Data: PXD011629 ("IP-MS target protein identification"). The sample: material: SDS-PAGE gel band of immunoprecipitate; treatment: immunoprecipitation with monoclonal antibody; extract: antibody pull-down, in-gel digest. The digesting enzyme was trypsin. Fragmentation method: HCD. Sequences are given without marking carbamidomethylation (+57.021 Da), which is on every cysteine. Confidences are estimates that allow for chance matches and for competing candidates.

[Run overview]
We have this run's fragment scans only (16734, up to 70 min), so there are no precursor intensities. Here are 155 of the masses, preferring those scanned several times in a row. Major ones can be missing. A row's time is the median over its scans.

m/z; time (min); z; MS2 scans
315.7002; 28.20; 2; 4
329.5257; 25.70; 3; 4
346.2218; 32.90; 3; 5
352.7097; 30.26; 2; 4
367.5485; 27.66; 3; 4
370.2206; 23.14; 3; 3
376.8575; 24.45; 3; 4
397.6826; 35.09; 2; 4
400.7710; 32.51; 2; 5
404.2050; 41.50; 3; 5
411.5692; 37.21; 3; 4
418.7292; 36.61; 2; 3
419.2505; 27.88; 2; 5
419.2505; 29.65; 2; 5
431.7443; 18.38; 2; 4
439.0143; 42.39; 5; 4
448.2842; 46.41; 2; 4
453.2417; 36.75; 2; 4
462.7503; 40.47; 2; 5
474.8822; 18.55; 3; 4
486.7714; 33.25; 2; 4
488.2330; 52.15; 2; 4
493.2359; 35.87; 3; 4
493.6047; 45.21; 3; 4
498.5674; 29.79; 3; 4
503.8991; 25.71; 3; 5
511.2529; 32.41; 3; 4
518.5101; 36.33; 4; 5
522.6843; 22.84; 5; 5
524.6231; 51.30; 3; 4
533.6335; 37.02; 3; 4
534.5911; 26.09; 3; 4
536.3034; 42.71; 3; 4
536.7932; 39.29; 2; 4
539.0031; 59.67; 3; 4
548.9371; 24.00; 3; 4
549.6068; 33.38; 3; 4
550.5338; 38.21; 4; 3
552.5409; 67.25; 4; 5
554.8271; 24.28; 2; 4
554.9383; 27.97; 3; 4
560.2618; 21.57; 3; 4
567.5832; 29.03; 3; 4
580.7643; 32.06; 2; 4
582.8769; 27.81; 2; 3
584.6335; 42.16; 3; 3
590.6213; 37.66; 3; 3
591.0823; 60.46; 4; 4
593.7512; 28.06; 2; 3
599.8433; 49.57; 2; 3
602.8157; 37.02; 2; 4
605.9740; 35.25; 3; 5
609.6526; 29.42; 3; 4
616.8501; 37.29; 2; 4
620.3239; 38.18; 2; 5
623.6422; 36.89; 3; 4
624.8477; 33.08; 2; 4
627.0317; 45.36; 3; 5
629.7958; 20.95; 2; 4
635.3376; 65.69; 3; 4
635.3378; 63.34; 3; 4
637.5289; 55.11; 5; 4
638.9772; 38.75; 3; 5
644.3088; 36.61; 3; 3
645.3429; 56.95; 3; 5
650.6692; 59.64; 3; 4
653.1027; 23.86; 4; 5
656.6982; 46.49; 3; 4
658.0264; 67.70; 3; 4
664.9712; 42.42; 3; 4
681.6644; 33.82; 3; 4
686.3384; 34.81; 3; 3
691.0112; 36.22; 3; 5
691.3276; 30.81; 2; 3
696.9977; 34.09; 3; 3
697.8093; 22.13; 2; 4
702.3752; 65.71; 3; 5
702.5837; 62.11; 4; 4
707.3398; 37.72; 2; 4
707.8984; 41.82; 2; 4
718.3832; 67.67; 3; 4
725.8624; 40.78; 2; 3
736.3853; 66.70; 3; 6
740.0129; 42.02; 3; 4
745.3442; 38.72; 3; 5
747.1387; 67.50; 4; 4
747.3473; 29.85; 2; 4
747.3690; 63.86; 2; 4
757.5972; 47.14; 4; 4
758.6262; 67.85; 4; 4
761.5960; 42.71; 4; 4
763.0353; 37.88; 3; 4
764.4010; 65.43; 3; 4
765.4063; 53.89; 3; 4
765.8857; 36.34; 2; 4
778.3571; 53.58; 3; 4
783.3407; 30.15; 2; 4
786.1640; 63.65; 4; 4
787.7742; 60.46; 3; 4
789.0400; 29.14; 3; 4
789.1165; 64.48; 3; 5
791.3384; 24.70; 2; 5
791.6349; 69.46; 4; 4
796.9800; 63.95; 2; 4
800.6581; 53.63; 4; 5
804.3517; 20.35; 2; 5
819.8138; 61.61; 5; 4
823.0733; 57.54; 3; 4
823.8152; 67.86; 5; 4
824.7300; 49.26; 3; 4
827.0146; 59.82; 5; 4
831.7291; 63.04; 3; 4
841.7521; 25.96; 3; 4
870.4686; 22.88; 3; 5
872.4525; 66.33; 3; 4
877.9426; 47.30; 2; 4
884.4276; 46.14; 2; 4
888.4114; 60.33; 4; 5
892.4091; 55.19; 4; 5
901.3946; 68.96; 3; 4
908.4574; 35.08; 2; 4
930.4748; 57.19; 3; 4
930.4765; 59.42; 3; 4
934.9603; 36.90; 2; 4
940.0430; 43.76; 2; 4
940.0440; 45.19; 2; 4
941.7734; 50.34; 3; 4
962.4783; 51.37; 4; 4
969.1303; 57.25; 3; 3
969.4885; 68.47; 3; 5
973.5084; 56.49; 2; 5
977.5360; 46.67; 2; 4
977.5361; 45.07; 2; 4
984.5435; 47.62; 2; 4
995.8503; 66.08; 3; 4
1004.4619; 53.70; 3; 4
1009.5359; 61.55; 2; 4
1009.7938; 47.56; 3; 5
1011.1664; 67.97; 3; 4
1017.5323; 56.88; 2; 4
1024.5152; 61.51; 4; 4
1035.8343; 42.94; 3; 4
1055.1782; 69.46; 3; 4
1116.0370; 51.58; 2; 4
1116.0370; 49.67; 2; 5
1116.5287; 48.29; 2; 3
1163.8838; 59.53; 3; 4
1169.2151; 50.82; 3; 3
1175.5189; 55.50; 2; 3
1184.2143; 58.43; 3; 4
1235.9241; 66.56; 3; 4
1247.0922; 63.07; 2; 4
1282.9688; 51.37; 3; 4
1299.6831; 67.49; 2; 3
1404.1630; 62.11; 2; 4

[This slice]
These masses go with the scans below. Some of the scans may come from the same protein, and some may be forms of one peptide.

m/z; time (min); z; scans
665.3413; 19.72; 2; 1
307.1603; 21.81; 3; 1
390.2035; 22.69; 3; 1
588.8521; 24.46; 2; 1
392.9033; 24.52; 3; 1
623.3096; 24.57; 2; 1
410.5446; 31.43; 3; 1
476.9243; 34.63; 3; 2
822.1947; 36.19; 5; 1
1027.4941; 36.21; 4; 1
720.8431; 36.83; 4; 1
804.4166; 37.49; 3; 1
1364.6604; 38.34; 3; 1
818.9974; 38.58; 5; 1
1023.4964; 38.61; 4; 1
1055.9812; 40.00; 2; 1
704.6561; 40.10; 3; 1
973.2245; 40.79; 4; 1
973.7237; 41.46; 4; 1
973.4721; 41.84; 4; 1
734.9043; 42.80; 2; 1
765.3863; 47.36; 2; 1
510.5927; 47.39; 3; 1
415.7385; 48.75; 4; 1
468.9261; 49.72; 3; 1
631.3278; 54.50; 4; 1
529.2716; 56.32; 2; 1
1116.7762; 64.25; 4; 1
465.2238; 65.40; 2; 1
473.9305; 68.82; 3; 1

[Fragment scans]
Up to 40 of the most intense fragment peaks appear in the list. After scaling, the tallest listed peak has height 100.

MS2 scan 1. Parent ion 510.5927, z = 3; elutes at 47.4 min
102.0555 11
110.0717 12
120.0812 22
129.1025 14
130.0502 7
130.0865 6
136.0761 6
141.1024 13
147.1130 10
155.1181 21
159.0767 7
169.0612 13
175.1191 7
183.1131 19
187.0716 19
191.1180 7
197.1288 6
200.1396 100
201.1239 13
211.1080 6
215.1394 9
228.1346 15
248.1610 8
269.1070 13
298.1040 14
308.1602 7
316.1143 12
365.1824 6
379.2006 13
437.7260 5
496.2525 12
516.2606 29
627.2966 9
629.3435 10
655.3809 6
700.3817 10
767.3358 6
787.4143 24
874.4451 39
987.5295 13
Putative peptide: NIEGELSSAIHMTK
Assignment confidence: very high
Marked peaks: Imm-E at 102.0555 | Imm-H at 110.0717 | y1-H2O at 129.1025 | y1-NH3 at 130.0865 | y1 at 147.1130 | int. SA at 159.0767 | int. EG-H2O at 169.0612 | int. LS-H2O at 183.1131 | int. EG at 187.0716 | a2 at 200.1396 | int. LS at 201.1239 | b2-NH3 at 211.1080 | b2 at 228.1346 | y2 at 248.1610 | int. HM at 269.1070 | int. EGE-H2O at 298.1040 | int. EGE at 316.1143 | y3 at 379.2006 | y8^2+ at 437.7260 | y4 at 516.2606 | y5 at 629.3435 | y6 at 700.3817 | y7 at 787.4143 | y8 at 874.4451 | y9 at 987.5295

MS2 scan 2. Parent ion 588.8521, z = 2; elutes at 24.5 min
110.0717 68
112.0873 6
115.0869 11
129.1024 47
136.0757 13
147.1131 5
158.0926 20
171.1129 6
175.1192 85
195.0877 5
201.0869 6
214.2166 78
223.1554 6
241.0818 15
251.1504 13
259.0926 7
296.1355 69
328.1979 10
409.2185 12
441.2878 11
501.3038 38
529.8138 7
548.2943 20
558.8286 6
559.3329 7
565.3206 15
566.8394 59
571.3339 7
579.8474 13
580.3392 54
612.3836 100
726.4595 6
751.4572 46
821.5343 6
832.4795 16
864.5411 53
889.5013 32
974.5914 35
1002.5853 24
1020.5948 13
Putative peptide: TGHIRPAVGLR
Assignment confidence: very high
Marked peaks: Imm-H at 110.0717 | Imm-R-NH3 at 112.0873 | y1-NH3 at 158.0926 | int. AV at 171.1129 | y1 at 175.1192 | int. GH at 195.0877 | int. HI-CO at 223.1554 | int. HI at 251.1504 | b3 at 296.1355 | y3-NH3 at 328.1979 | b4 at 409.2185 | y8^2+ at 441.2878 | y9-NH3^2+ at 501.3038 | y10-NH3^2+ at 529.8138 | b5-NH3 at 548.2943 | b5 at 565.3206 | parent-H2O^2+ at 579.8474 | parent-NH3^2+ at 580.3392 | y6 at 612.3836 | y7-NH3 at 751.4572 | b8 at 832.4795 | y8-NH3 at 864.5411 | b9 at 889.5013 | a10 at 974.5914 | b10 at 1002.5853

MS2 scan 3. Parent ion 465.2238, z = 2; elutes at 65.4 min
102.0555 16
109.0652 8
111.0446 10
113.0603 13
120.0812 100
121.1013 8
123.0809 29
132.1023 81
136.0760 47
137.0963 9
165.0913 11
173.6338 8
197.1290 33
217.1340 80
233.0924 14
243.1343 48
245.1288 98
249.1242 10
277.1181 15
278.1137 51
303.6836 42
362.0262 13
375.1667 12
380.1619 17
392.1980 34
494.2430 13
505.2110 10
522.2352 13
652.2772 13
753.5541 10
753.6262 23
Putative peptide: YNPFFEL
Assignment confidence: high
Marked peaks: Imm-E at 102.0555 | Imm-F at 120.0812 | y1 at 132.1023 | Imm-Y at 136.0760 | int. PF-CO at 217.1340 | y2-H2O at 243.1343 | int. PF at 245.1288 | int. FE-CO at 249.1242 | int. FE at 277.1181 | b2 at 278.1137 | b3 at 375.1667 | int. PFF at 392.1980 | a4 at 494.2430 | b4-NH3 at 505.2110 | b4 at 522.2352 | b5-NH3 at 652.2772

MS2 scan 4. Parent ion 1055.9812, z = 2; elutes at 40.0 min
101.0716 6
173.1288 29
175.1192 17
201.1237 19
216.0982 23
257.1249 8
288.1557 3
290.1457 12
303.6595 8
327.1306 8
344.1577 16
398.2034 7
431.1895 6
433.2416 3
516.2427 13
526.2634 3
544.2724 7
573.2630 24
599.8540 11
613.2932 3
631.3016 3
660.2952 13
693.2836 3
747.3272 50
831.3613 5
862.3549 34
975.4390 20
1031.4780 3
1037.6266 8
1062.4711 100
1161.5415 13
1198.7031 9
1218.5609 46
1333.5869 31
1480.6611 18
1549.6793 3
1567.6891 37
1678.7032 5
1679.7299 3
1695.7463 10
Putative peptide: TVSQQSFDGVSLDSSGPEDR
Assignment confidence: very high
Marked peaks: Imm-Q at 101.0716 | a2 at 173.1288 | y1 at 175.1192 | b2 at 201.1237 | int. SQ at 216.0982 | int. QQ at 257.1249 | b3 at 288.1557 | y2 at 290.1457 | int. SQQ at 344.1577 | b4-H2O at 398.2034 | int. SQQS at 431.1895 | y4 at 516.2427 | b5-H2O at 526.2634 | b5 at 544.2724 | y5 at 573.2630 | b6-H2O at 613.2932 | b6 at 631.3016 | y6 at 660.2952 | y7 at 747.3272 | y8 at 862.3549 | y9 at 975.4390 | b10-H2O at 1031.4780 | y10 at 1062.4711 | y11 at 1161.5415 | y12 at 1218.5609 | y13 at 1333.5869 | y14 at 1480.6611 | y15-H2O at 1549.6793 | y15 at 1567.6891 | y16 at 1695.7463

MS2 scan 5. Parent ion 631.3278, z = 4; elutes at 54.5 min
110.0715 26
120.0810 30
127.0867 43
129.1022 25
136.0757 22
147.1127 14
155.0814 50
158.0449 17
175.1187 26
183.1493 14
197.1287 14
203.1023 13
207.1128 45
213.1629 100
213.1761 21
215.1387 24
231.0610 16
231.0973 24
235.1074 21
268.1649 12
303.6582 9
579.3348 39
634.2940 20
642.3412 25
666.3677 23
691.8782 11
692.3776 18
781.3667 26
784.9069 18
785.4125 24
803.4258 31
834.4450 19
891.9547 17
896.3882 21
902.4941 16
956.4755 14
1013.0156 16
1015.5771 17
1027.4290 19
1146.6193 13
Putative peptide: GPLTELEDVADVHMLVHSPAHVR
Assignment confidence: very high
Marked peaks: Imm-H at 110.0715 | a2 at 127.0867 | b2 at 155.0814 | y1 at 175.1187 | int. LT-H2O at 197.1287 | int. TE-CO at 203.1023 | int. LT at 215.1387 | int. TE at 231.0973 | b3 at 268.1649 | y5 at 579.3348 | y11^2+ at 642.3412 | y6 at 666.3677 | y12^2+ at 691.8782 | y12^2+ isotope at 692.3776 | y14^2+ at 784.9069 | y7-H2O at 785.4125 | y7 at 803.4258 | y15^2+ at 834.4450 | y16^2+ at 891.9547 | y8 at 902.4941 | y17^2+ at 956.4755 | y18^2+ at 1013.0156 | y9 at 1015.5771 | y10 at 1146.6193

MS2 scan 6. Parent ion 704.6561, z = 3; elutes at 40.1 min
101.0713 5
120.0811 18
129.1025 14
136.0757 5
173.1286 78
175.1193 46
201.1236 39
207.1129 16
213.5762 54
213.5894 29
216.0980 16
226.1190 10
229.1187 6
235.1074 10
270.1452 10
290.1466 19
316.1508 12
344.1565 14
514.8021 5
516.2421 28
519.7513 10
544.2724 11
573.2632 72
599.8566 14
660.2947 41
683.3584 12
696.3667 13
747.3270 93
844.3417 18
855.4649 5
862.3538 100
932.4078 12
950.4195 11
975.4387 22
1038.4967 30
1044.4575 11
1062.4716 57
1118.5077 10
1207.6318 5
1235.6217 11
Putative peptide: TVSQQSFDGVSLDSSGPEDR selected as M+1
Assignment confidence: very high
Marked peaks: Imm-Q at 101.0713 | Imm-F at 120.0811 | a2 at 173.1286 | y1 at 175.1193 | b2 at 201.1236 | int. SF-CO at 207.1129 | int. SQ at 216.0980 | int. LD at 229.1187 | int. SF at 235.1074 | b3-H2O at 270.1452 | y2 at 290.1466 | int. SLD at 316.1508 | int. SQQ at 344.1565 | y4 at 516.2421 | b5 at 544.2724 | y5 at 573.2632 | y6 at 660.2947 | y7 at 747.3270 | y8-H2O at 844.3417 | y8 at 862.3538 | b9-H2O at 932.4078 | b9 at 950.4195 | y9 at 975.4387 | y10-H2O at 1044.4575 | y10 at 1062.4716 | b11-H2O at 1118.5077

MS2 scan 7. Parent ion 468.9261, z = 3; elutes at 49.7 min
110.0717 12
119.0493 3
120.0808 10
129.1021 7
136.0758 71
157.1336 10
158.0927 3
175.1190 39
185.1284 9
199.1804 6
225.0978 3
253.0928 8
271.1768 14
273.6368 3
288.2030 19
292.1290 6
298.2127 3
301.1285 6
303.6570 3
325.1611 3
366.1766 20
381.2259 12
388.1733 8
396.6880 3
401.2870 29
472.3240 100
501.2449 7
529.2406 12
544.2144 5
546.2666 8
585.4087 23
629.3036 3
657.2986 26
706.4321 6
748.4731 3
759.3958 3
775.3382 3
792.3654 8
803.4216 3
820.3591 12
Putative peptide: LDHYQYLALLR
Assignment confidence: very high
Marked peaks: Imm-H at 110.0717 | Imm-Y at 136.0758 | int. LA-CO at 157.1336 | y1-NH3 at 158.0927 | y1 at 175.1190 | int. LA at 185.1284 | int. DH-CO at 225.0978 | int. DH at 253.0928 | y2-NH3 at 271.1768 | y2 at 288.2030 | int. YQ at 292.1290 | int. LAL at 298.2127 | int. HY at 301.1285 | b3 at 366.1766 | y3 at 401.2870 | y4 at 472.3240 | a4 at 501.2449 | b4 at 529.2406 | int. DHYQ at 544.2144 | y5 at 585.4087 | a5 at 629.3036 | b5 at 657.2986 | y6 at 748.4731 | a6 at 792.3654 | b6 at 820.3591

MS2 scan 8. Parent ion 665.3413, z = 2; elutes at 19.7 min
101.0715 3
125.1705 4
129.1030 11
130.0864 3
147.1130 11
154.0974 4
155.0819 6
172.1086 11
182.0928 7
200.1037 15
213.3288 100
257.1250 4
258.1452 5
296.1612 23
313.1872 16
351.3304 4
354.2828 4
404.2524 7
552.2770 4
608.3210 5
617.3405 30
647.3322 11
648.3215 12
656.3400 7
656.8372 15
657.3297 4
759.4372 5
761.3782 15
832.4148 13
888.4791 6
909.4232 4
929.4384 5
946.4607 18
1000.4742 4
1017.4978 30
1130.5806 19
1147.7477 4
Putative peptide: QALANANQDKEK
Assignment confidence: very high
Marked peaks: a1 at 101.0715 | y1-H2O at 129.1030 | y1-NH3 at 130.0864 | y1 at 147.1130 | a2 at 172.1086 | b2-H2O at 182.0928 | b2 at 200.1037 | int. ANA at 257.1250 | y2-H2O at 258.1452 | b3-NH3 at 296.1612 | b3 at 313.1872 | y3 at 404.2524 | b6-NH3 at 552.2770 | y5 at 647.3322 | parent-H2O^2+ at 656.3400 | y6 at 761.3782 | y7 at 832.4148 | y8-NH3 at 929.4384 | y8 at 946.4607 | y9-NH3 at 1000.4742 | y9 at 1017.4978 | y10 at 1130.5806

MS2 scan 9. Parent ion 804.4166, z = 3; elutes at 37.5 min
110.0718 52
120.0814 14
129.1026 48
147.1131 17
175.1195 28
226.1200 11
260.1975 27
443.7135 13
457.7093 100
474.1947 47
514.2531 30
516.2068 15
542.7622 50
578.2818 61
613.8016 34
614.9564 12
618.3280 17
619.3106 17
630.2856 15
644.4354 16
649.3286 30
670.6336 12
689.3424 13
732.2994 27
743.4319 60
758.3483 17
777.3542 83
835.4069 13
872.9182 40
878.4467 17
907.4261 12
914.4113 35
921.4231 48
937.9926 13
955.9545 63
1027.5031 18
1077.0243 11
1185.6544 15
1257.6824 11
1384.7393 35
Putative peptide: RSDDGVFHIGAAAQDKPSAEVLK
Assignment confidence: very high
Marked peaks: Imm-H at 110.0718 | Imm-F at 120.0814 | y1-H2O at 129.1026 | y1 at 147.1131 | y2 at 260.1975 | b8^2+ at 457.7093 | b4 at 474.1947 | b9^2+ at 514.2531 | b10^2+ at 542.7622 | b11^2+ at 578.2818 | b12^2+ at 613.8016 | b6 at 630.2856 | y7 at 743.4319 | b7 at 777.3542 | b8 at 914.4113 | b9 at 1027.5031 | y11 at 1185.6544 | y14 at 1384.7393

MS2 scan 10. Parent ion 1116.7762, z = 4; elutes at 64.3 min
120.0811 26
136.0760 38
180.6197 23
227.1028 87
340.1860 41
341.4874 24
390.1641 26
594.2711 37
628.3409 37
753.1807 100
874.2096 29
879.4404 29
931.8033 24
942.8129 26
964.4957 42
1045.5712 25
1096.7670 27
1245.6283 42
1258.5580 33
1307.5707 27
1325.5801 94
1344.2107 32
Putative peptide: VVSCLDWSSQYPELLVASYNNNEDAPHEPDGVALVWNM(ox)K selected as M+1
Assignment confidence: low
Marked peaks: Imm-Y at 136.0760 | int. PEL at 340.1860 | int. YPE at 390.1641 | y4 at 594.2711 | y11 at 1245.6283 | y22^2+ at 1258.5580 | b11-H2O at 1307.5707 | b11 at 1325.5801

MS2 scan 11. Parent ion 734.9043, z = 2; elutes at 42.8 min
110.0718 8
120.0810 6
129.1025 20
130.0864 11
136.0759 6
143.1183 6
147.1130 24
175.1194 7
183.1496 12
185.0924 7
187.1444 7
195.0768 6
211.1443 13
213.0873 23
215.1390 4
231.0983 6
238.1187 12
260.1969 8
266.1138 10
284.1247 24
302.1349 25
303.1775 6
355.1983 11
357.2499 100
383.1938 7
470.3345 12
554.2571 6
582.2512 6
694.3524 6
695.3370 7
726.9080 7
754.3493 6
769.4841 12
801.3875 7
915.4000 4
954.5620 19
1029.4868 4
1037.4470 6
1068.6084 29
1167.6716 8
Putative peptide: ETAVNGQGELIPLK
Assignment confidence: very high
Marked peaks: y1-H2O at 129.1025 | y1-NH3 at 130.0864 | y1 at 147.1130 | int. IP-CO at 183.1496 | int. IP at 211.1443 | b2-H2O at 213.0873 | b2 at 231.0983 | y2 at 260.1969 | b3-H2O at 284.1247 | b3 at 302.1349 | y3 at 357.2499 | b4-H2O at 383.1938 | y4 at 470.3345 | b6-H2O at 554.2571 | y7 at 769.4841 | y9 at 954.5620 | y10 at 1068.6084 | y11 at 1167.6716

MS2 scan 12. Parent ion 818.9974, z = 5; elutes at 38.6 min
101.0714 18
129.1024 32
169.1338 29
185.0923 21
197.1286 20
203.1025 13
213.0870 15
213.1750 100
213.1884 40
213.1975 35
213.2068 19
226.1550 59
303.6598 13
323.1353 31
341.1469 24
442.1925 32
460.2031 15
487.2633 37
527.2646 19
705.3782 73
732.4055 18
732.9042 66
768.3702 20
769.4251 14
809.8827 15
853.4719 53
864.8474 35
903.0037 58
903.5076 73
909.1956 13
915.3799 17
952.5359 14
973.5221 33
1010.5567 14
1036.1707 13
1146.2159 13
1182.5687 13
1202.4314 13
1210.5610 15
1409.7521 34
Putative peptide: ETQTPVMAQPKEDEEEDDDVVAPKPPIEPEEEKTLK
Assignment confidence: low
Marked peaks: Imm-Q at 101.0714 | y1-H2O at 129.1024 | a2 at 203.1025 | b2-H2O at 213.0870 | b3-H2O at 341.1469 | b4-H2O at 442.1925 | b4 at 460.2031 | y8^2+ at 487.2633 | int. PVMAQ at 527.2646 | y12^2+ at 705.3782 | y13^2+ at 769.4251 | y15^2+ at 853.4719 | y16^2+ at 903.0037 | y16^2+ isotope at 903.5076 | y17^2+ at 952.5359 | y8 at 973.5221 | y12 at 1409.7521

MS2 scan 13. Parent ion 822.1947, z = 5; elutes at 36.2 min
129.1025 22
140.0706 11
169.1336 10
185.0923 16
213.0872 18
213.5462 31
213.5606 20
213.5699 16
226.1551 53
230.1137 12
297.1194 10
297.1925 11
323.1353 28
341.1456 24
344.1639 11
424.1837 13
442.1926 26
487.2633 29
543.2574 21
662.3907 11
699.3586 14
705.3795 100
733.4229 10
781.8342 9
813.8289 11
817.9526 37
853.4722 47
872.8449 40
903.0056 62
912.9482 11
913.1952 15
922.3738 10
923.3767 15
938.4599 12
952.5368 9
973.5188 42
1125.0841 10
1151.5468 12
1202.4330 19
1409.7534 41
Putative peptide: ETQTPVM(ox)AQPKEDEEEDDDVVAPKPPIEPEEEKTLK
Assignment confidence: low
Marked peaks: y1-H2O at 129.1025 | b2-H2O at 213.0872 | int. PK at 226.1551 | int. TQ at 230.1137 | int. APK at 297.1925 | b3-H2O at 341.1456 | int. PVM(ox) at 344.1639 | b4-H2O at 442.1926 | y8^2+ at 487.2633 | int. PVM(ox)AQ at 543.2574 | int. PKPPIE at 662.3907 | y12^2+ at 705.3795 | y14^2+ at 817.9526 | y15^2+ at 853.4722 | y16^2+ at 903.0056 | b9-CH4SO at 938.4599 | y17^2+ at 952.5368 | y8 at 973.5188 | y20^2+ at 1125.0841 | y12 at 1409.7534

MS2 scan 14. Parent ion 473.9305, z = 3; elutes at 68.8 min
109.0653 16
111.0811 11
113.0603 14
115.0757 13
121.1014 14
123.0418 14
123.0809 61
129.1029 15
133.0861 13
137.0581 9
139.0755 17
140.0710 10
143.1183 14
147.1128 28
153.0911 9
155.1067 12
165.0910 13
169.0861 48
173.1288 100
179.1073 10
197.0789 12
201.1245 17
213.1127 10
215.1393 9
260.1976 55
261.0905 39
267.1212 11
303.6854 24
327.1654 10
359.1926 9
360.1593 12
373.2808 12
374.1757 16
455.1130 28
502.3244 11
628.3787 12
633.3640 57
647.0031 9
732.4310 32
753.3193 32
Putative peptide: SLSGLTEVMEILK
Assignment confidence: very high
Marked peaks: y1-H2O at 129.1029 | y1 at 147.1128 | a2 at 173.1288 | b2 at 201.1245 | y2 at 260.1976 | b4-H2O at 327.1654 | int. SGLT at 359.1926 | int. EVM at 360.1593 | y3 at 373.2808 | int. MEI at 374.1757 | y4 at 502.3244 | y5 at 633.3640 | y6 at 732.4310

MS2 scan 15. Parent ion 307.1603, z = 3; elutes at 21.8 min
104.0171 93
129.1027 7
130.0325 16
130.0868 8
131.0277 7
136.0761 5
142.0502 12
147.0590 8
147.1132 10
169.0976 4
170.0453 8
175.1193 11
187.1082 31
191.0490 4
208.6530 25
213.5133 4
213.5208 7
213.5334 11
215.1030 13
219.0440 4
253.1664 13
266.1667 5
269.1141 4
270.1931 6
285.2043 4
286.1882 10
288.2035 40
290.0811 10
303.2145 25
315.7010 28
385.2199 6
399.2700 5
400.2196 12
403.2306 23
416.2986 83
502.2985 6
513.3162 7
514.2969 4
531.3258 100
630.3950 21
Putative peptide: CDIDIRK
Assignment confidence: moderate
Marked peaks: y1-H2O at 129.1027 | y1-NH3 at 130.0868 | y1 at 147.1132 | y3^2+ at 208.6530 | y4^2+ at 266.1667 | int. IR at 270.1931 | y2-H2O at 285.2043 | y2-NH3 at 286.1882 | y2 at 303.2145 | int. DIR at 385.2199 | y3-NH3 at 399.2700 | y3 at 416.2986 | y4-H2O at 513.3162 | y4-NH3 at 514.2969 | y4 at 531.3258

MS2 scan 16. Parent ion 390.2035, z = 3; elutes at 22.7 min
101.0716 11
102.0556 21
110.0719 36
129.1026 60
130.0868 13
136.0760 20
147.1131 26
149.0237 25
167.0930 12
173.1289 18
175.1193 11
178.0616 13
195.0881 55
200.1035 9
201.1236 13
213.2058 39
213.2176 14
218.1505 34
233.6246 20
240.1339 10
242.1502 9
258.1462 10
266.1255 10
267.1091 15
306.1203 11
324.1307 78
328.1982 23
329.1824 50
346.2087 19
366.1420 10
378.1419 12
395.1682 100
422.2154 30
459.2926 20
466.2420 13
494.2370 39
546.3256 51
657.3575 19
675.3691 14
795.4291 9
Putative peptide: GHEAVESLQAK
Assignment confidence: very high
Marked peaks: Imm-Q at 101.0716 | Imm-E at 102.0556 | Imm-H at 110.0719 | y1-H2O at 129.1026 | y1-NH3 at 130.0868 | y1 at 147.1131 | a2 at 167.0930 | b2 at 195.0881 | int. QA at 200.1035 | y2-NH3 at 201.1236 | y2 at 218.1505 | int. LQ at 242.1502 | int. HE at 267.1091 | b3-H2O at 306.1203 | b3 at 324.1307 | y3-H2O at 328.1982 | y3-NH3 at 329.1824 | y3 at 346.2087 | b4 at 395.1682 | y4 at 459.2926 | a5 at 466.2420 | b5 at 494.2370 | y5 at 546.3256 | y6-H2O at 657.3575 | y6 at 675.3691

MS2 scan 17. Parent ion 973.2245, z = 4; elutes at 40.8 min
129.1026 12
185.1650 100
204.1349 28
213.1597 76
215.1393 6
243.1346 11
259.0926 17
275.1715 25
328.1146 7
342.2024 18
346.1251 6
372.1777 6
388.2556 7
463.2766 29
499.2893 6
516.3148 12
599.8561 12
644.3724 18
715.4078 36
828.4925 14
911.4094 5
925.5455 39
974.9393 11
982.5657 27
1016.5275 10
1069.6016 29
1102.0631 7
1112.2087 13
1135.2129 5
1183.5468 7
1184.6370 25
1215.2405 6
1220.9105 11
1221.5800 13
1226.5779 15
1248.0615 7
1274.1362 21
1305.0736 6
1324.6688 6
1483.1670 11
Putative peptide: VLEESSIENQDVSQERPHSNGELQDSGPLAQQLAGK
Assignment confidence: high
Marked peaks: y1-H2O at 129.1026 | a2 at 185.1650 | y2 at 204.1349 | b2 at 213.1597 | int. LE-CO at 215.1393 | int. LE at 243.1346 | int. EE at 259.0926 | y3 at 275.1715 | int. EES-H2O at 328.1146 | b3 at 342.2024 | int. EES at 346.1251 | int. LEE at 372.1777 | y4 at 388.2556 | y9^2+ at 463.2766 | y5-NH3 at 499.2893 | y5 at 516.3148 | y6 at 644.3724 | y7 at 715.4078 | y8 at 828.4925 | y9 at 925.5455 | y10 at 982.5657 | y11 at 1069.6016 | y21^2+ at 1102.0631 | y12 at 1184.6370 | y34^3+ at 1226.5779 | y24^2+ at 1274.1362 | b27^2+ at 1483.1670

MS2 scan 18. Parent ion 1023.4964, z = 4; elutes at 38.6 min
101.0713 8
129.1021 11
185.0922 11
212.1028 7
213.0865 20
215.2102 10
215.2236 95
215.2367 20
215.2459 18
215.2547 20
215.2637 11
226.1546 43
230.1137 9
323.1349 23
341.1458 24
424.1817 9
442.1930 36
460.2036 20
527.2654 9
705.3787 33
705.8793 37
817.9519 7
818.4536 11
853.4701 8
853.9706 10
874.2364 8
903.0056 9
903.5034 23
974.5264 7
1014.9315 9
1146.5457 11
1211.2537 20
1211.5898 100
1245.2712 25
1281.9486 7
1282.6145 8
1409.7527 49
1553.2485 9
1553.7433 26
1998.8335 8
Putative peptide: ETQTPVMAQPKEDEEEDDDVVAPKPPIEPEEEKTLK
Assignment confidence: low
Marked peaks: Imm-Q at 101.0713 | y1-H2O at 129.1021 | int. TQ-H2O at 212.1028 | b2-H2O at 213.0865 | int. PK at 226.1546 | int. TQ at 230.1137 | b3-H2O at 341.1458 | b4-H2O at 442.1930 | b4 at 460.2036 | int. PVMAQ at 527.2654 | y12^2+ at 705.3787 | y12^2+ isotope at 705.8793 | y14^2+ at 817.9519 | y14^2+ isotope at 818.4536 | y15^2+ at 853.4701 | y15^2+ isotope at 853.9706 | y16^2+ at 903.0056 | y32^3+ at 1211.2537 | y12 at 1409.7527 | y27^2+ at 1553.2485 | y27^2+ isotope at 1553.7433

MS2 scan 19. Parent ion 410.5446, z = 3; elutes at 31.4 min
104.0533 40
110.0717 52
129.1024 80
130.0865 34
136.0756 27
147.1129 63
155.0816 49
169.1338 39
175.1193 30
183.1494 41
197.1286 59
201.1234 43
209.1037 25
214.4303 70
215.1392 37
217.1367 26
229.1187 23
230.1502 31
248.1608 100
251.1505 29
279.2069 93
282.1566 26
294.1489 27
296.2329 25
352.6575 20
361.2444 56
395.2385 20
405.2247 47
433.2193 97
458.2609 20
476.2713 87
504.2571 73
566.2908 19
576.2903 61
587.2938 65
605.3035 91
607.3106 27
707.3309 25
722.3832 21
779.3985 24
Putative peptide: EALHATMDLTK
Assignment confidence: very high
Marked peaks: Imm-M at 104.0533 | Imm-H at 110.0717 | y1-H2O at 129.1024 | y1-NH3 at 130.0865 | y1 at 147.1129 | int. LT-H2O at 197.1286 | int. DL-CO at 201.1234 | int. HA at 209.1037 | int. LT at 215.1392 | int. DL at 229.1187 | y2-H2O at 230.1502 | y2 at 248.1608 | int. LH at 251.1505 | y3 at 361.2444 | b4-H2O at 433.2193 | y4-H2O at 458.2609 | y4 at 476.2713 | b5-H2O at 504.2571 | b6-H2O at 605.3035 | y5 at 607.3106 | y7 at 779.3985

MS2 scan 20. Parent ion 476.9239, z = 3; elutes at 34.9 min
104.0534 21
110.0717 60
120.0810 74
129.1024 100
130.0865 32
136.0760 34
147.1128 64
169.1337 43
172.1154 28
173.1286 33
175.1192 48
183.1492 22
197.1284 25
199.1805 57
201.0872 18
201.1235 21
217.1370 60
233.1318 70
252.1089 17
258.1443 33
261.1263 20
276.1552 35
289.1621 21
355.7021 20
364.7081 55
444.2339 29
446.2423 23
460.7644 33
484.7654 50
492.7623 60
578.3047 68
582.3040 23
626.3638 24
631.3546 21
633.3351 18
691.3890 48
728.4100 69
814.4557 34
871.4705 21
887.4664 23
Putative peptide: M(ox)LSLPPAKEPMAK
Assignment confidence: high
Marked peaks: Imm-M at 104.0534 | y1-H2O at 129.1024 | y1-NH3 at 130.0865 | y1 at 147.1128 | b2-CH4SO at 197.1284 | y2-NH3 at 201.1235 | a2 at 233.1318 | b2 at 261.1263 | y4 at 446.2423 | y9^2+ at 484.7654 | y8 at 871.4705

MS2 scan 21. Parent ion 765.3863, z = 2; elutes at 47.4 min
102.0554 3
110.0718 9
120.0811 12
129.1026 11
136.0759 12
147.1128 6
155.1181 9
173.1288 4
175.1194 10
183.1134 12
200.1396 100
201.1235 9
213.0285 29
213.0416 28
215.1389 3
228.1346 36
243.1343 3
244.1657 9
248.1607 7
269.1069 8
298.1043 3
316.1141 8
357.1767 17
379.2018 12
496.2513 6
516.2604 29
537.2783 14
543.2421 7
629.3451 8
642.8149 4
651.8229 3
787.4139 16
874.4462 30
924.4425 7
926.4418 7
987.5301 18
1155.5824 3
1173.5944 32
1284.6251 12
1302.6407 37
The same neutral mass as scan 1, in a different charge state and at about the same time. The peaks in common include scan 1's y1, y2, y3, y4, y5, y7, y8 and y9.
Putative peptide: NIEGELSSAIHMTK
Assignment confidence: very high
Marked peaks: Imm-E at 102.0554 | Imm-H at 110.0718 | y1-H2O at 129.1026 | y1 at 147.1128 | int. LS-CO at 173.1288 | int. LS-H2O at 183.1134 | a2 at 200.1396 | int. LS at 201.1235 | int. IE-CO at 215.1389 | b2 at 228.1346 | int. IE at 243.1343 | y2 at 248.1607 | int. HM at 269.1069 | int. EGE-H2O at 298.1043 | int. EGE at 316.1141 | b3 at 357.1767 | y3 at 379.2018 | y4 at 516.2604 | b5 at 543.2421 | y5 at 629.3451 | y12-H2O^2+ at 642.8149 | y12^2+ at 651.8229 | y7 at 787.4139 | y8 at 874.4462 | y9 at 987.5301 | y11-H2O at 1155.5824 | y11 at 1173.5944 | y12-H2O at 1284.6251 | y12 at 1302.6407

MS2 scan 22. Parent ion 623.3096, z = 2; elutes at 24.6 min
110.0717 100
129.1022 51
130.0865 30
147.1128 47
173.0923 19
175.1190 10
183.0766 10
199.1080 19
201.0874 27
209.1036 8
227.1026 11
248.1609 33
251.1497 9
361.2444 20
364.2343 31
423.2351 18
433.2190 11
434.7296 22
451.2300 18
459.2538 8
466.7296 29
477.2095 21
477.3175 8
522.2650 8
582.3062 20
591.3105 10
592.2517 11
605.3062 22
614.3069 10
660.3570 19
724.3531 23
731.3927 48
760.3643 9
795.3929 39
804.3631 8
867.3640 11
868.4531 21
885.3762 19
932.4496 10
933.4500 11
Against scan 19, this peptide measures about 15.99 Da heavier. The peaks in common include scan 19's y1, y2 and y3. Shifted by that mass: that scan's y7 to 795.3929.
Putative peptide: EALHATM(ox)DLTK
Assignment confidence: very high
Marked peaks: Imm-H at 110.0717 | y1-H2O at 129.1022 | y1-NH3 at 130.0865 | y1 at 147.1128 | a2 at 173.0923 | b2-H2O at 183.0766 | b2 at 201.0874 | int. HA at 209.1036 | y2 at 248.1609 | int. LH at 251.1497 | y3 at 361.2444 | a4 at 423.2351 | b4-H2O at 433.2190 | y8-CH4SO^2+ at 434.7296 | b4 at 451.2300 | y8^2+ at 466.7296 | b5 at 522.2650 | parent-CH4SO^2+ at 591.3105 | b6-H2O at 605.3062 | parent-H2O^2+ at 614.3069 | y6-CH4SO at 660.3570 | y6 at 724.3531 | y7-CH4SO at 731.3927 | y7 at 795.3929 | b8-H2O at 867.3640 | y8-CH4SO at 868.4531 | b8 at 885.3762 | y8 at 932.4496 | y8 isotope at 933.4500

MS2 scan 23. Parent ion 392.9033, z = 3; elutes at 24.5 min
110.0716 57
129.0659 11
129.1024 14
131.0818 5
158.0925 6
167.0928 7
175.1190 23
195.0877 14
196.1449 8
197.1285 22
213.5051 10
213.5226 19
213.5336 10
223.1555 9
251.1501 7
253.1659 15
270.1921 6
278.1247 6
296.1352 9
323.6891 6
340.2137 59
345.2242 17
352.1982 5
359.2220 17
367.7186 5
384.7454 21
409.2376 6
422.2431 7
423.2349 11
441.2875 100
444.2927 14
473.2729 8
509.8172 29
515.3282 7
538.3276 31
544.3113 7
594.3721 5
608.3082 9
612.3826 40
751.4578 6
The same neutral mass as scan 2, in a different charge state and at about the same time. The peaks in common include scan 2's b3, y1, y6 and y8^2+.
Putative peptide: TGHIRPAVGLR
Assignment confidence: very high
Marked peaks: Imm-H at 110.0716 | a2 at 131.0818 | y1-NH3 at 158.0925 | int. GH-CO at 167.0928 | y1 at 175.1190 | int. GH at 195.0877 | int. HI-CO at 223.1555 | int. HI at 251.1501 | y2-H2O at 270.1921 | b3-H2O at 278.1247 | b3 at 296.1352 | y9^3+ at 340.2137 | y3 at 345.2242 | y10^3+ at 359.2220 | y7^2+ at 384.7454 | y8^2+ at 441.2875 | y4 at 444.2927 | y9^2+ at 509.8172 | y5 at 515.3282 | y10^2+ at 538.3276 | y6 at 612.3826 | y7-NH3 at 751.4578

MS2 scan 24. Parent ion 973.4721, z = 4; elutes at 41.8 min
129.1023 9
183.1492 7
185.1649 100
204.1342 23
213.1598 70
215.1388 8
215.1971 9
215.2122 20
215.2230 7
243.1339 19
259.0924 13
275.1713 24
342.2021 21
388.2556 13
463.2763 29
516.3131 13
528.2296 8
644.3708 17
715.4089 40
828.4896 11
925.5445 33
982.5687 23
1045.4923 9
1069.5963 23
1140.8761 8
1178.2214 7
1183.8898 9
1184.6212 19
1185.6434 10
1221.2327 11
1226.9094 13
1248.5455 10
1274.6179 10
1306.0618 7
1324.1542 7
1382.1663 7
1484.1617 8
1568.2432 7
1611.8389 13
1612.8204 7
Against scan 17, the neutral mass is about 0.99 Da heavier. Recurring here: scan 17's y6, y7, y8, y9, y9^2+, y10, y11 and y12. Moved by the same mass, divided by the ion's charge: that scan's y24^2+ to 1274.6179, y34^3+ to 1226.9094.
Putative peptide: VLEESSIENQDVSQERPHSN(deam)GELQDSGPLAQQLAGK
Assignment confidence: moderate
Marked peaks: y1-H2O at 129.1023 | a2 at 185.1649 | y2 at 204.1342 | b2 at 213.1598 | int. LE-CO at 215.1388 | int. LE at 243.1339 | int. EE at 259.0924 | y3 at 275.1713 | b3 at 342.2021 | y4 at 388.2556 | y9^2+ at 463.2763 | y5 at 516.3131 | y6 at 644.3708 | y7 at 715.4089 | y8 at 828.4896 | y9 at 925.5445 | y10 at 982.5687 | y11 at 1069.5963 | y32^3+ at 1140.8761 | y33^3+ at 1183.8898 | y12 at 1184.6212 | y34^3+ at 1226.9094 | y24^2+ at 1274.6179 | y25^2+ at 1324.1542 | y16 at 1611.8389

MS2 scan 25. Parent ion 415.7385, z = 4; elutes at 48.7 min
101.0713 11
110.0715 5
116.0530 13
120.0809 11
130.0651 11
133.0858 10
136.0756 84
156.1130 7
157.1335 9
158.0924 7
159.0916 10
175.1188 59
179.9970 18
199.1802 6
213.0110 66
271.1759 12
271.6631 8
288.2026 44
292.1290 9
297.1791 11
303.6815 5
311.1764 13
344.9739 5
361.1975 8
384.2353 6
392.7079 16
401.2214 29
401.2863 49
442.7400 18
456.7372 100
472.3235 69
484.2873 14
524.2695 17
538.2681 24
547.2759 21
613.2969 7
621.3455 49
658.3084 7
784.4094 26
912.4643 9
Against scan 7, the neutral mass is about 255.17 Da heavier. The peaks in common include scan 7's y1, y2, y3 and y4. Moved by the same mass: scan 7's b3 to 621.3455 (b5 here), b4 to 784.4094 (b6 here), b5 to 912.4643 (b7 here).
Putative peptide: VRLDHYQYLALLR
Assignment confidence: very high
Marked peaks: Imm-Q at 101.0713 | Imm-H at 110.0715 | b2-NH3^2+ at 120.0809 | Imm-Y at 136.0756 | y1-NH3 at 158.0924 | y1 at 175.1188 | y2-NH3 at 271.1759 | y2 at 288.2026 | int. YQ at 292.1290 | b5^2+ at 311.1764 | b6^2+ at 392.7079 | y3 at 401.2863 | b7^2+ at 456.7372 | y4 at 472.3235 | b4 at 484.2873 | b8^2+ at 538.2681 | b5 at 621.3455 | b6 at 784.4094 | b7 at 912.4643

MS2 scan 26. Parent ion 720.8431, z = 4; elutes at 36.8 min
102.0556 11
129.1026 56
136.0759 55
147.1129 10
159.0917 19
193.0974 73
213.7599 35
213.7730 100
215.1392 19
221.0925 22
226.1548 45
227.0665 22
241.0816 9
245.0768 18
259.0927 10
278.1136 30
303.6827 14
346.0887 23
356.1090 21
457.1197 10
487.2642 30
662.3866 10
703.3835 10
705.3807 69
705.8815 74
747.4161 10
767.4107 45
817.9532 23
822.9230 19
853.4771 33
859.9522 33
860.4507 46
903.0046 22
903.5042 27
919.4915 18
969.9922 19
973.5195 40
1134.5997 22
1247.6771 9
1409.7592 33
Putative peptide: EDEEEDDDVVAPKPPIEPEEEKTLK
Assignment confidence: high
Marked peaks: a1 at 102.0556 | y1-H2O at 129.1026 | y1 at 147.1129 | b2-H2O at 227.0665 | b2 at 245.0768 | int. DDD at 346.0887 | b3-H2O at 356.1090 | y8^2+ at 487.2642 | int. PKPPIE at 662.3866 | y12^2+ at 705.3807 | y12^2+ isotope at 705.8815 | y14^2+ at 817.9532 | y15^2+ at 853.4771 | y16^2+ at 903.0046 | y16^2+ isotope at 903.5042 | y8 at 973.5195 | y12 at 1409.7592

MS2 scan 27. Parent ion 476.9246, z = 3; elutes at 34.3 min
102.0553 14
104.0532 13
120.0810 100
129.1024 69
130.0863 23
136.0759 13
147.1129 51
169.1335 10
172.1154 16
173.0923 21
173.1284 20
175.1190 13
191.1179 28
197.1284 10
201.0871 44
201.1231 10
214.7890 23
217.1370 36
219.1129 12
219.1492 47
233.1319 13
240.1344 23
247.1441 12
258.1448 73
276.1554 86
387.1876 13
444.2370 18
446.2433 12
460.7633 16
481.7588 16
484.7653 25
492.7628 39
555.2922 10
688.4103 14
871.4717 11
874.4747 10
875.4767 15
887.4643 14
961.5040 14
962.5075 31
Putative peptide: MLSLPPAKEPM(ox)AK
Assignment confidence: moderate
Lower-ranked matches: M(ox)LSLPPAKEPMAK - very low
Marked peaks (first sequence): Imm-E at 102.0553 | Imm-M at 104.0532 | y1-H2O at 129.1024 | y1-NH3 at 130.0863 | y1 at 147.1129 | y2-NH3 at 201.1231 | a2 at 217.1370 | y8^2+ at 444.2370 | y9-CH4SO^2+ at 460.7633 | y9^2+ at 492.7628 | y8 at 887.4643

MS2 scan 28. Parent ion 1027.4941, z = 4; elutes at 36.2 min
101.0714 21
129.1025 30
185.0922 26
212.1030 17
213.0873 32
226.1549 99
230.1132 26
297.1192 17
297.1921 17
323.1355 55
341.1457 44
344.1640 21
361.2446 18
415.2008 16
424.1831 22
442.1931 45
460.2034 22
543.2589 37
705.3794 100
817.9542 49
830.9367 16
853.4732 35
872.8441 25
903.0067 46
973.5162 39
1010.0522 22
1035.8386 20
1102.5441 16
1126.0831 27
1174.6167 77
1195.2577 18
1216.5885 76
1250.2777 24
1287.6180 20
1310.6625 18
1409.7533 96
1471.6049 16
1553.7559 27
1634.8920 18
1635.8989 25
Compared with scan 26, the neutral mass is about 1226.60 Da heavier. The peaks in common include scan 26's y8, y12, y12^2+, y14^2+, y15^2+ and y16^2+.
Putative peptide: ETQTPVM(ox)AQPKEDEEEDDDVVAPKPPIEPEEEKTLK
Assignment confidence: high
Marked peaks: Imm-Q at 101.0714 | y1-H2O at 129.1025 | int. TQ-H2O at 212.1030 | b2-H2O at 213.0873 | int. PK at 226.1549 | int. TQ at 230.1132 | int. APK at 297.1921 | b3-H2O at 341.1457 | int. PVM(ox) at 344.1640 | y3 at 361.2446 | int. PVM(ox)A at 415.2008 | b4-H2O at 442.1931 | b4 at 460.2034 | int. PVM(ox)AQ at 543.2589 | y12^2+ at 705.3794 | y14^2+ at 817.9542 | y15^2+ at 853.4732 | y16^2+ at 903.0067 | y8 at 973.5162 | y18^2+ at 1010.0522 | y27^3+ at 1035.8386 | y32^3+ at 1216.5885 | y33^3+ at 1250.2777 | y12 at 1409.7533 | y14 at 1634.8920 | y14 isotope at 1635.8989

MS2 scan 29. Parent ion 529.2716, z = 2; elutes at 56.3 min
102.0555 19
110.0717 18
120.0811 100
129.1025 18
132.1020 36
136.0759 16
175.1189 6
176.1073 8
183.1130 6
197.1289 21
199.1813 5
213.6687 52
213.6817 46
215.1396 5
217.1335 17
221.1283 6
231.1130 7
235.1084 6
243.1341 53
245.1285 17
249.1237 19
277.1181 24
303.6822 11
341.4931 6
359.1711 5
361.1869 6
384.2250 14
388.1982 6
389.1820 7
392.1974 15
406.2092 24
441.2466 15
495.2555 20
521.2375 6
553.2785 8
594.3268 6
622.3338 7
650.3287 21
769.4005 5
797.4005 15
Compared with scan 3, the neutral mass is about 128.10 Da heavier. Recurring here: scan 3's y1. Moved by the same mass: scan 3's b2 to 406.2092 (b3 here), b4 to 650.3287 (b5 here).
Putative peptide: KYNPFFEL
Assignment confidence: very high
Marked peaks: Imm-E at 102.0555 | Imm-F at 120.0811 | y1 at 132.1020 | Imm-Y at 136.0759 | y2-H2O at 243.1341 | int. NPF at 359.1711 | b3-H2O at 388.1982 | b3-NH3 at 389.1820 | int. PFF at 392.1974 | b3 at 406.2092 | int. PFFE at 521.2375 | a5 at 622.3338 | b5 at 650.3287 | a6 at 769.4005 | b6 at 797.4005

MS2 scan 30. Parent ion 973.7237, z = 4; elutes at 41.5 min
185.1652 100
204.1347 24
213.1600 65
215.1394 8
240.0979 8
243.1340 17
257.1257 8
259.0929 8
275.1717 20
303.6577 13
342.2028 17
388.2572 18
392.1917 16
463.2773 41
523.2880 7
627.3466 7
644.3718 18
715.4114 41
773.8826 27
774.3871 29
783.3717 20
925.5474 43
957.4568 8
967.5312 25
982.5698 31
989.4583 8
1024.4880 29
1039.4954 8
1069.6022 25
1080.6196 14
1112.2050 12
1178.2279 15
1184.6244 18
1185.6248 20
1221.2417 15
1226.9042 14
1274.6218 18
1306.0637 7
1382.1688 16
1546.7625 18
Putative peptide: VLEESSIENQDVSQERPHSN(deam)GELQDSGPLAQQLAGK selected as M+1
Assignment confidence: high
Marked peaks: a2 at 185.1652 | y2 at 204.1347 | b2 at 213.1600 | int. LE-CO at 215.1394 | int. LE at 243.1340 | int. QQ at 257.1257 | int. EE at 259.0929 | y3 at 275.1717 | b3 at 342.2028 | y4 at 388.2572 | y9^2+ at 463.2773 | y6-NH3 at 627.3466 | y6 at 644.3718 | y7 at 715.4114 | y9 at 925.5474 | y10 at 982.5698 | b18^2+ at 1039.4954 | y11 at 1069.6022 | y12 at 1184.6244 | y12 isotope at 1185.6248 | y34^3+ at 1226.9042 | y24^2+ at 1274.6218

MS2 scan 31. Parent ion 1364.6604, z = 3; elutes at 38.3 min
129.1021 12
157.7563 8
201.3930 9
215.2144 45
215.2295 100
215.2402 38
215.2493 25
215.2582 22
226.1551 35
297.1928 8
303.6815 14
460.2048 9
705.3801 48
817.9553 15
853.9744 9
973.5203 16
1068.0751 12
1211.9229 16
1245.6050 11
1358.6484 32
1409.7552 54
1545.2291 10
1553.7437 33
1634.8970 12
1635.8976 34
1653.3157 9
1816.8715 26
Putative peptide: ETQTPVMAQPKEDEEEDDDVVAPKPPIEPEEEKTLK selected as M+1
Assignment confidence: low
Lower-ranked matches: ETQTPVMAQ(deam)PKEDEEEDDDVVAPKPPIEPEEEKTLK - very low
Marked peaks (first sequence): y1-H2O at 129.1021 | int. APK at 297.1928 | b4 at 460.2048 | y12^2+ at 705.3801 | y14^2+ at 817.9553 | y8 at 973.5203 | y22-NH3^2+ at 1245.6050 | parent-NH3^3+ at 1358.6484 | y12 at 1409.7552 | y14 at 1634.8970 | y14 isotope at 1635.8976

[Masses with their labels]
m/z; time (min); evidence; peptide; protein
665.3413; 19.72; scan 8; QALANANQDKEK; BLTP3A
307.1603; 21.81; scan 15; CDIDIRK (uncertain); -
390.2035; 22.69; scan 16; GHEAVESLQAK; BLTP3A
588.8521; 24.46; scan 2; TGHIRPAVGLR; BLTP3A
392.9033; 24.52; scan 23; TGHIRPAVGLR; BLTP3A
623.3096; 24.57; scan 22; EALHATM(ox)DLTK; BLTP3A
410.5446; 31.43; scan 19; EALHATMDLTK; BLTP3A
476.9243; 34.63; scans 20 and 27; M(ox)LSLPPAKEPMAK; BLTP3A
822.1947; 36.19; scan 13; ETQTPVM(ox)AQPKEDEEEDDDVVAPKPPIEPEEEKTLK (uncertain); DYNC1I2, if the peptide is right
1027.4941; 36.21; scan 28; ETQTPVM(ox)AQPKEDEEEDDDVVAPKPPIEPEEEKTLK; DYNC1I2
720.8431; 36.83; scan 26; EDEEEDDDVVAPKPPIEPEEEKTLK; DYNC1I2
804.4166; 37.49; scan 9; RSDDGVFHIGAAAQDKPSAEVLK; BLTP3A
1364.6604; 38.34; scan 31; ETQTPVMAQPKEDEEEDDDVVAPKPPIEPEEEKTLK selected as M+1 (uncertain); DYNC1I2, if the peptide is right
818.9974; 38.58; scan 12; ETQTPVMAQPKEDEEEDDDVVAPKPPIEPEEEKTLK (uncertain); DYNC1I2, if the peptide is right
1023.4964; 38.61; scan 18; ETQTPVMAQPKEDEEEDDDVVAPKPPIEPEEEKTLK (uncertain); DYNC1I2, if the peptide is right
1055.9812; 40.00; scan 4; TVSQQSFDGVSLDSSGPEDR; BLTP3A
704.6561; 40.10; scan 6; TVSQQSFDGVSLDSSGPEDR selected as M+1; BLTP3A
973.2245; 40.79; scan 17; VLEESSIENQDVSQERPHSNGELQDSGPLAQQLAGK; BLTP3A
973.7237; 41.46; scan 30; VLEESSIENQDVSQERPHSN(deam)GELQDSGPLAQQLAGK selected as M+1; BLTP3A
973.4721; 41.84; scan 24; VLEESSIENQDVSQERPHSN(deam)GELQDSGPLAQQLAGK (uncertain); BLTP3A, if the peptide is right
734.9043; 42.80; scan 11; ETAVNGQGELIPLK; BLTP3A
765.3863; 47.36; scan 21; NIEGELSSAIHMTK; BLTP3A
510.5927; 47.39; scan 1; NIEGELSSAIHMTK; BLTP3A
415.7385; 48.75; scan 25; VRLDHYQYLALLR; BLTP3A
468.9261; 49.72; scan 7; LDHYQYLALLR; BLTP3A
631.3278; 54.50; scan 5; GPLTELEDVADVHMLVHSPAHVR; BLTP3A
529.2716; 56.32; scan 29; KYNPFFEL; BLTP3A
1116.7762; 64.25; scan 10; VVSCLDWSSQYPELLVASYNNNEDAPHEPDGVALVWNM(ox)K selected as M+1 (uncertain); DYNC1I2, if the peptide is right
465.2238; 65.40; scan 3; YNPFFEL; BLTP3A
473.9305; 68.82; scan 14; SLSGLTEVMEILK; BLTP3A

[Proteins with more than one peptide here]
- Scans 1, 2, 3, 4, 5, 6, 7, 8, 9, 11, 14, 16, 17, 19, 20, 21, 22, 23, 25, 27, 29 and 30: 16 peptides of Bridge-like lipid transfer protein family member 3A (BLTP3A, Q6BDS2, Homo sapiens). These scans cover residues 783-795, 805-840, 932-978, 999-1026, 1031-1041, 1065-1077, 1101-1120, 1251-1261, 1354-1376, 1415-1426 and 1433-1440 of its 1440 residues. Scan 24 may belong here too.
- Scans 26 and 28: 2 peptides of Cytoplasmic dynein 1 intermediate chain 2 (DYNC1I2, Q13409, Homo sapiens). These scans cover residues 159-194 of its 638 residues. Scans 10, 12, 13, 18 and 31 may belong here too.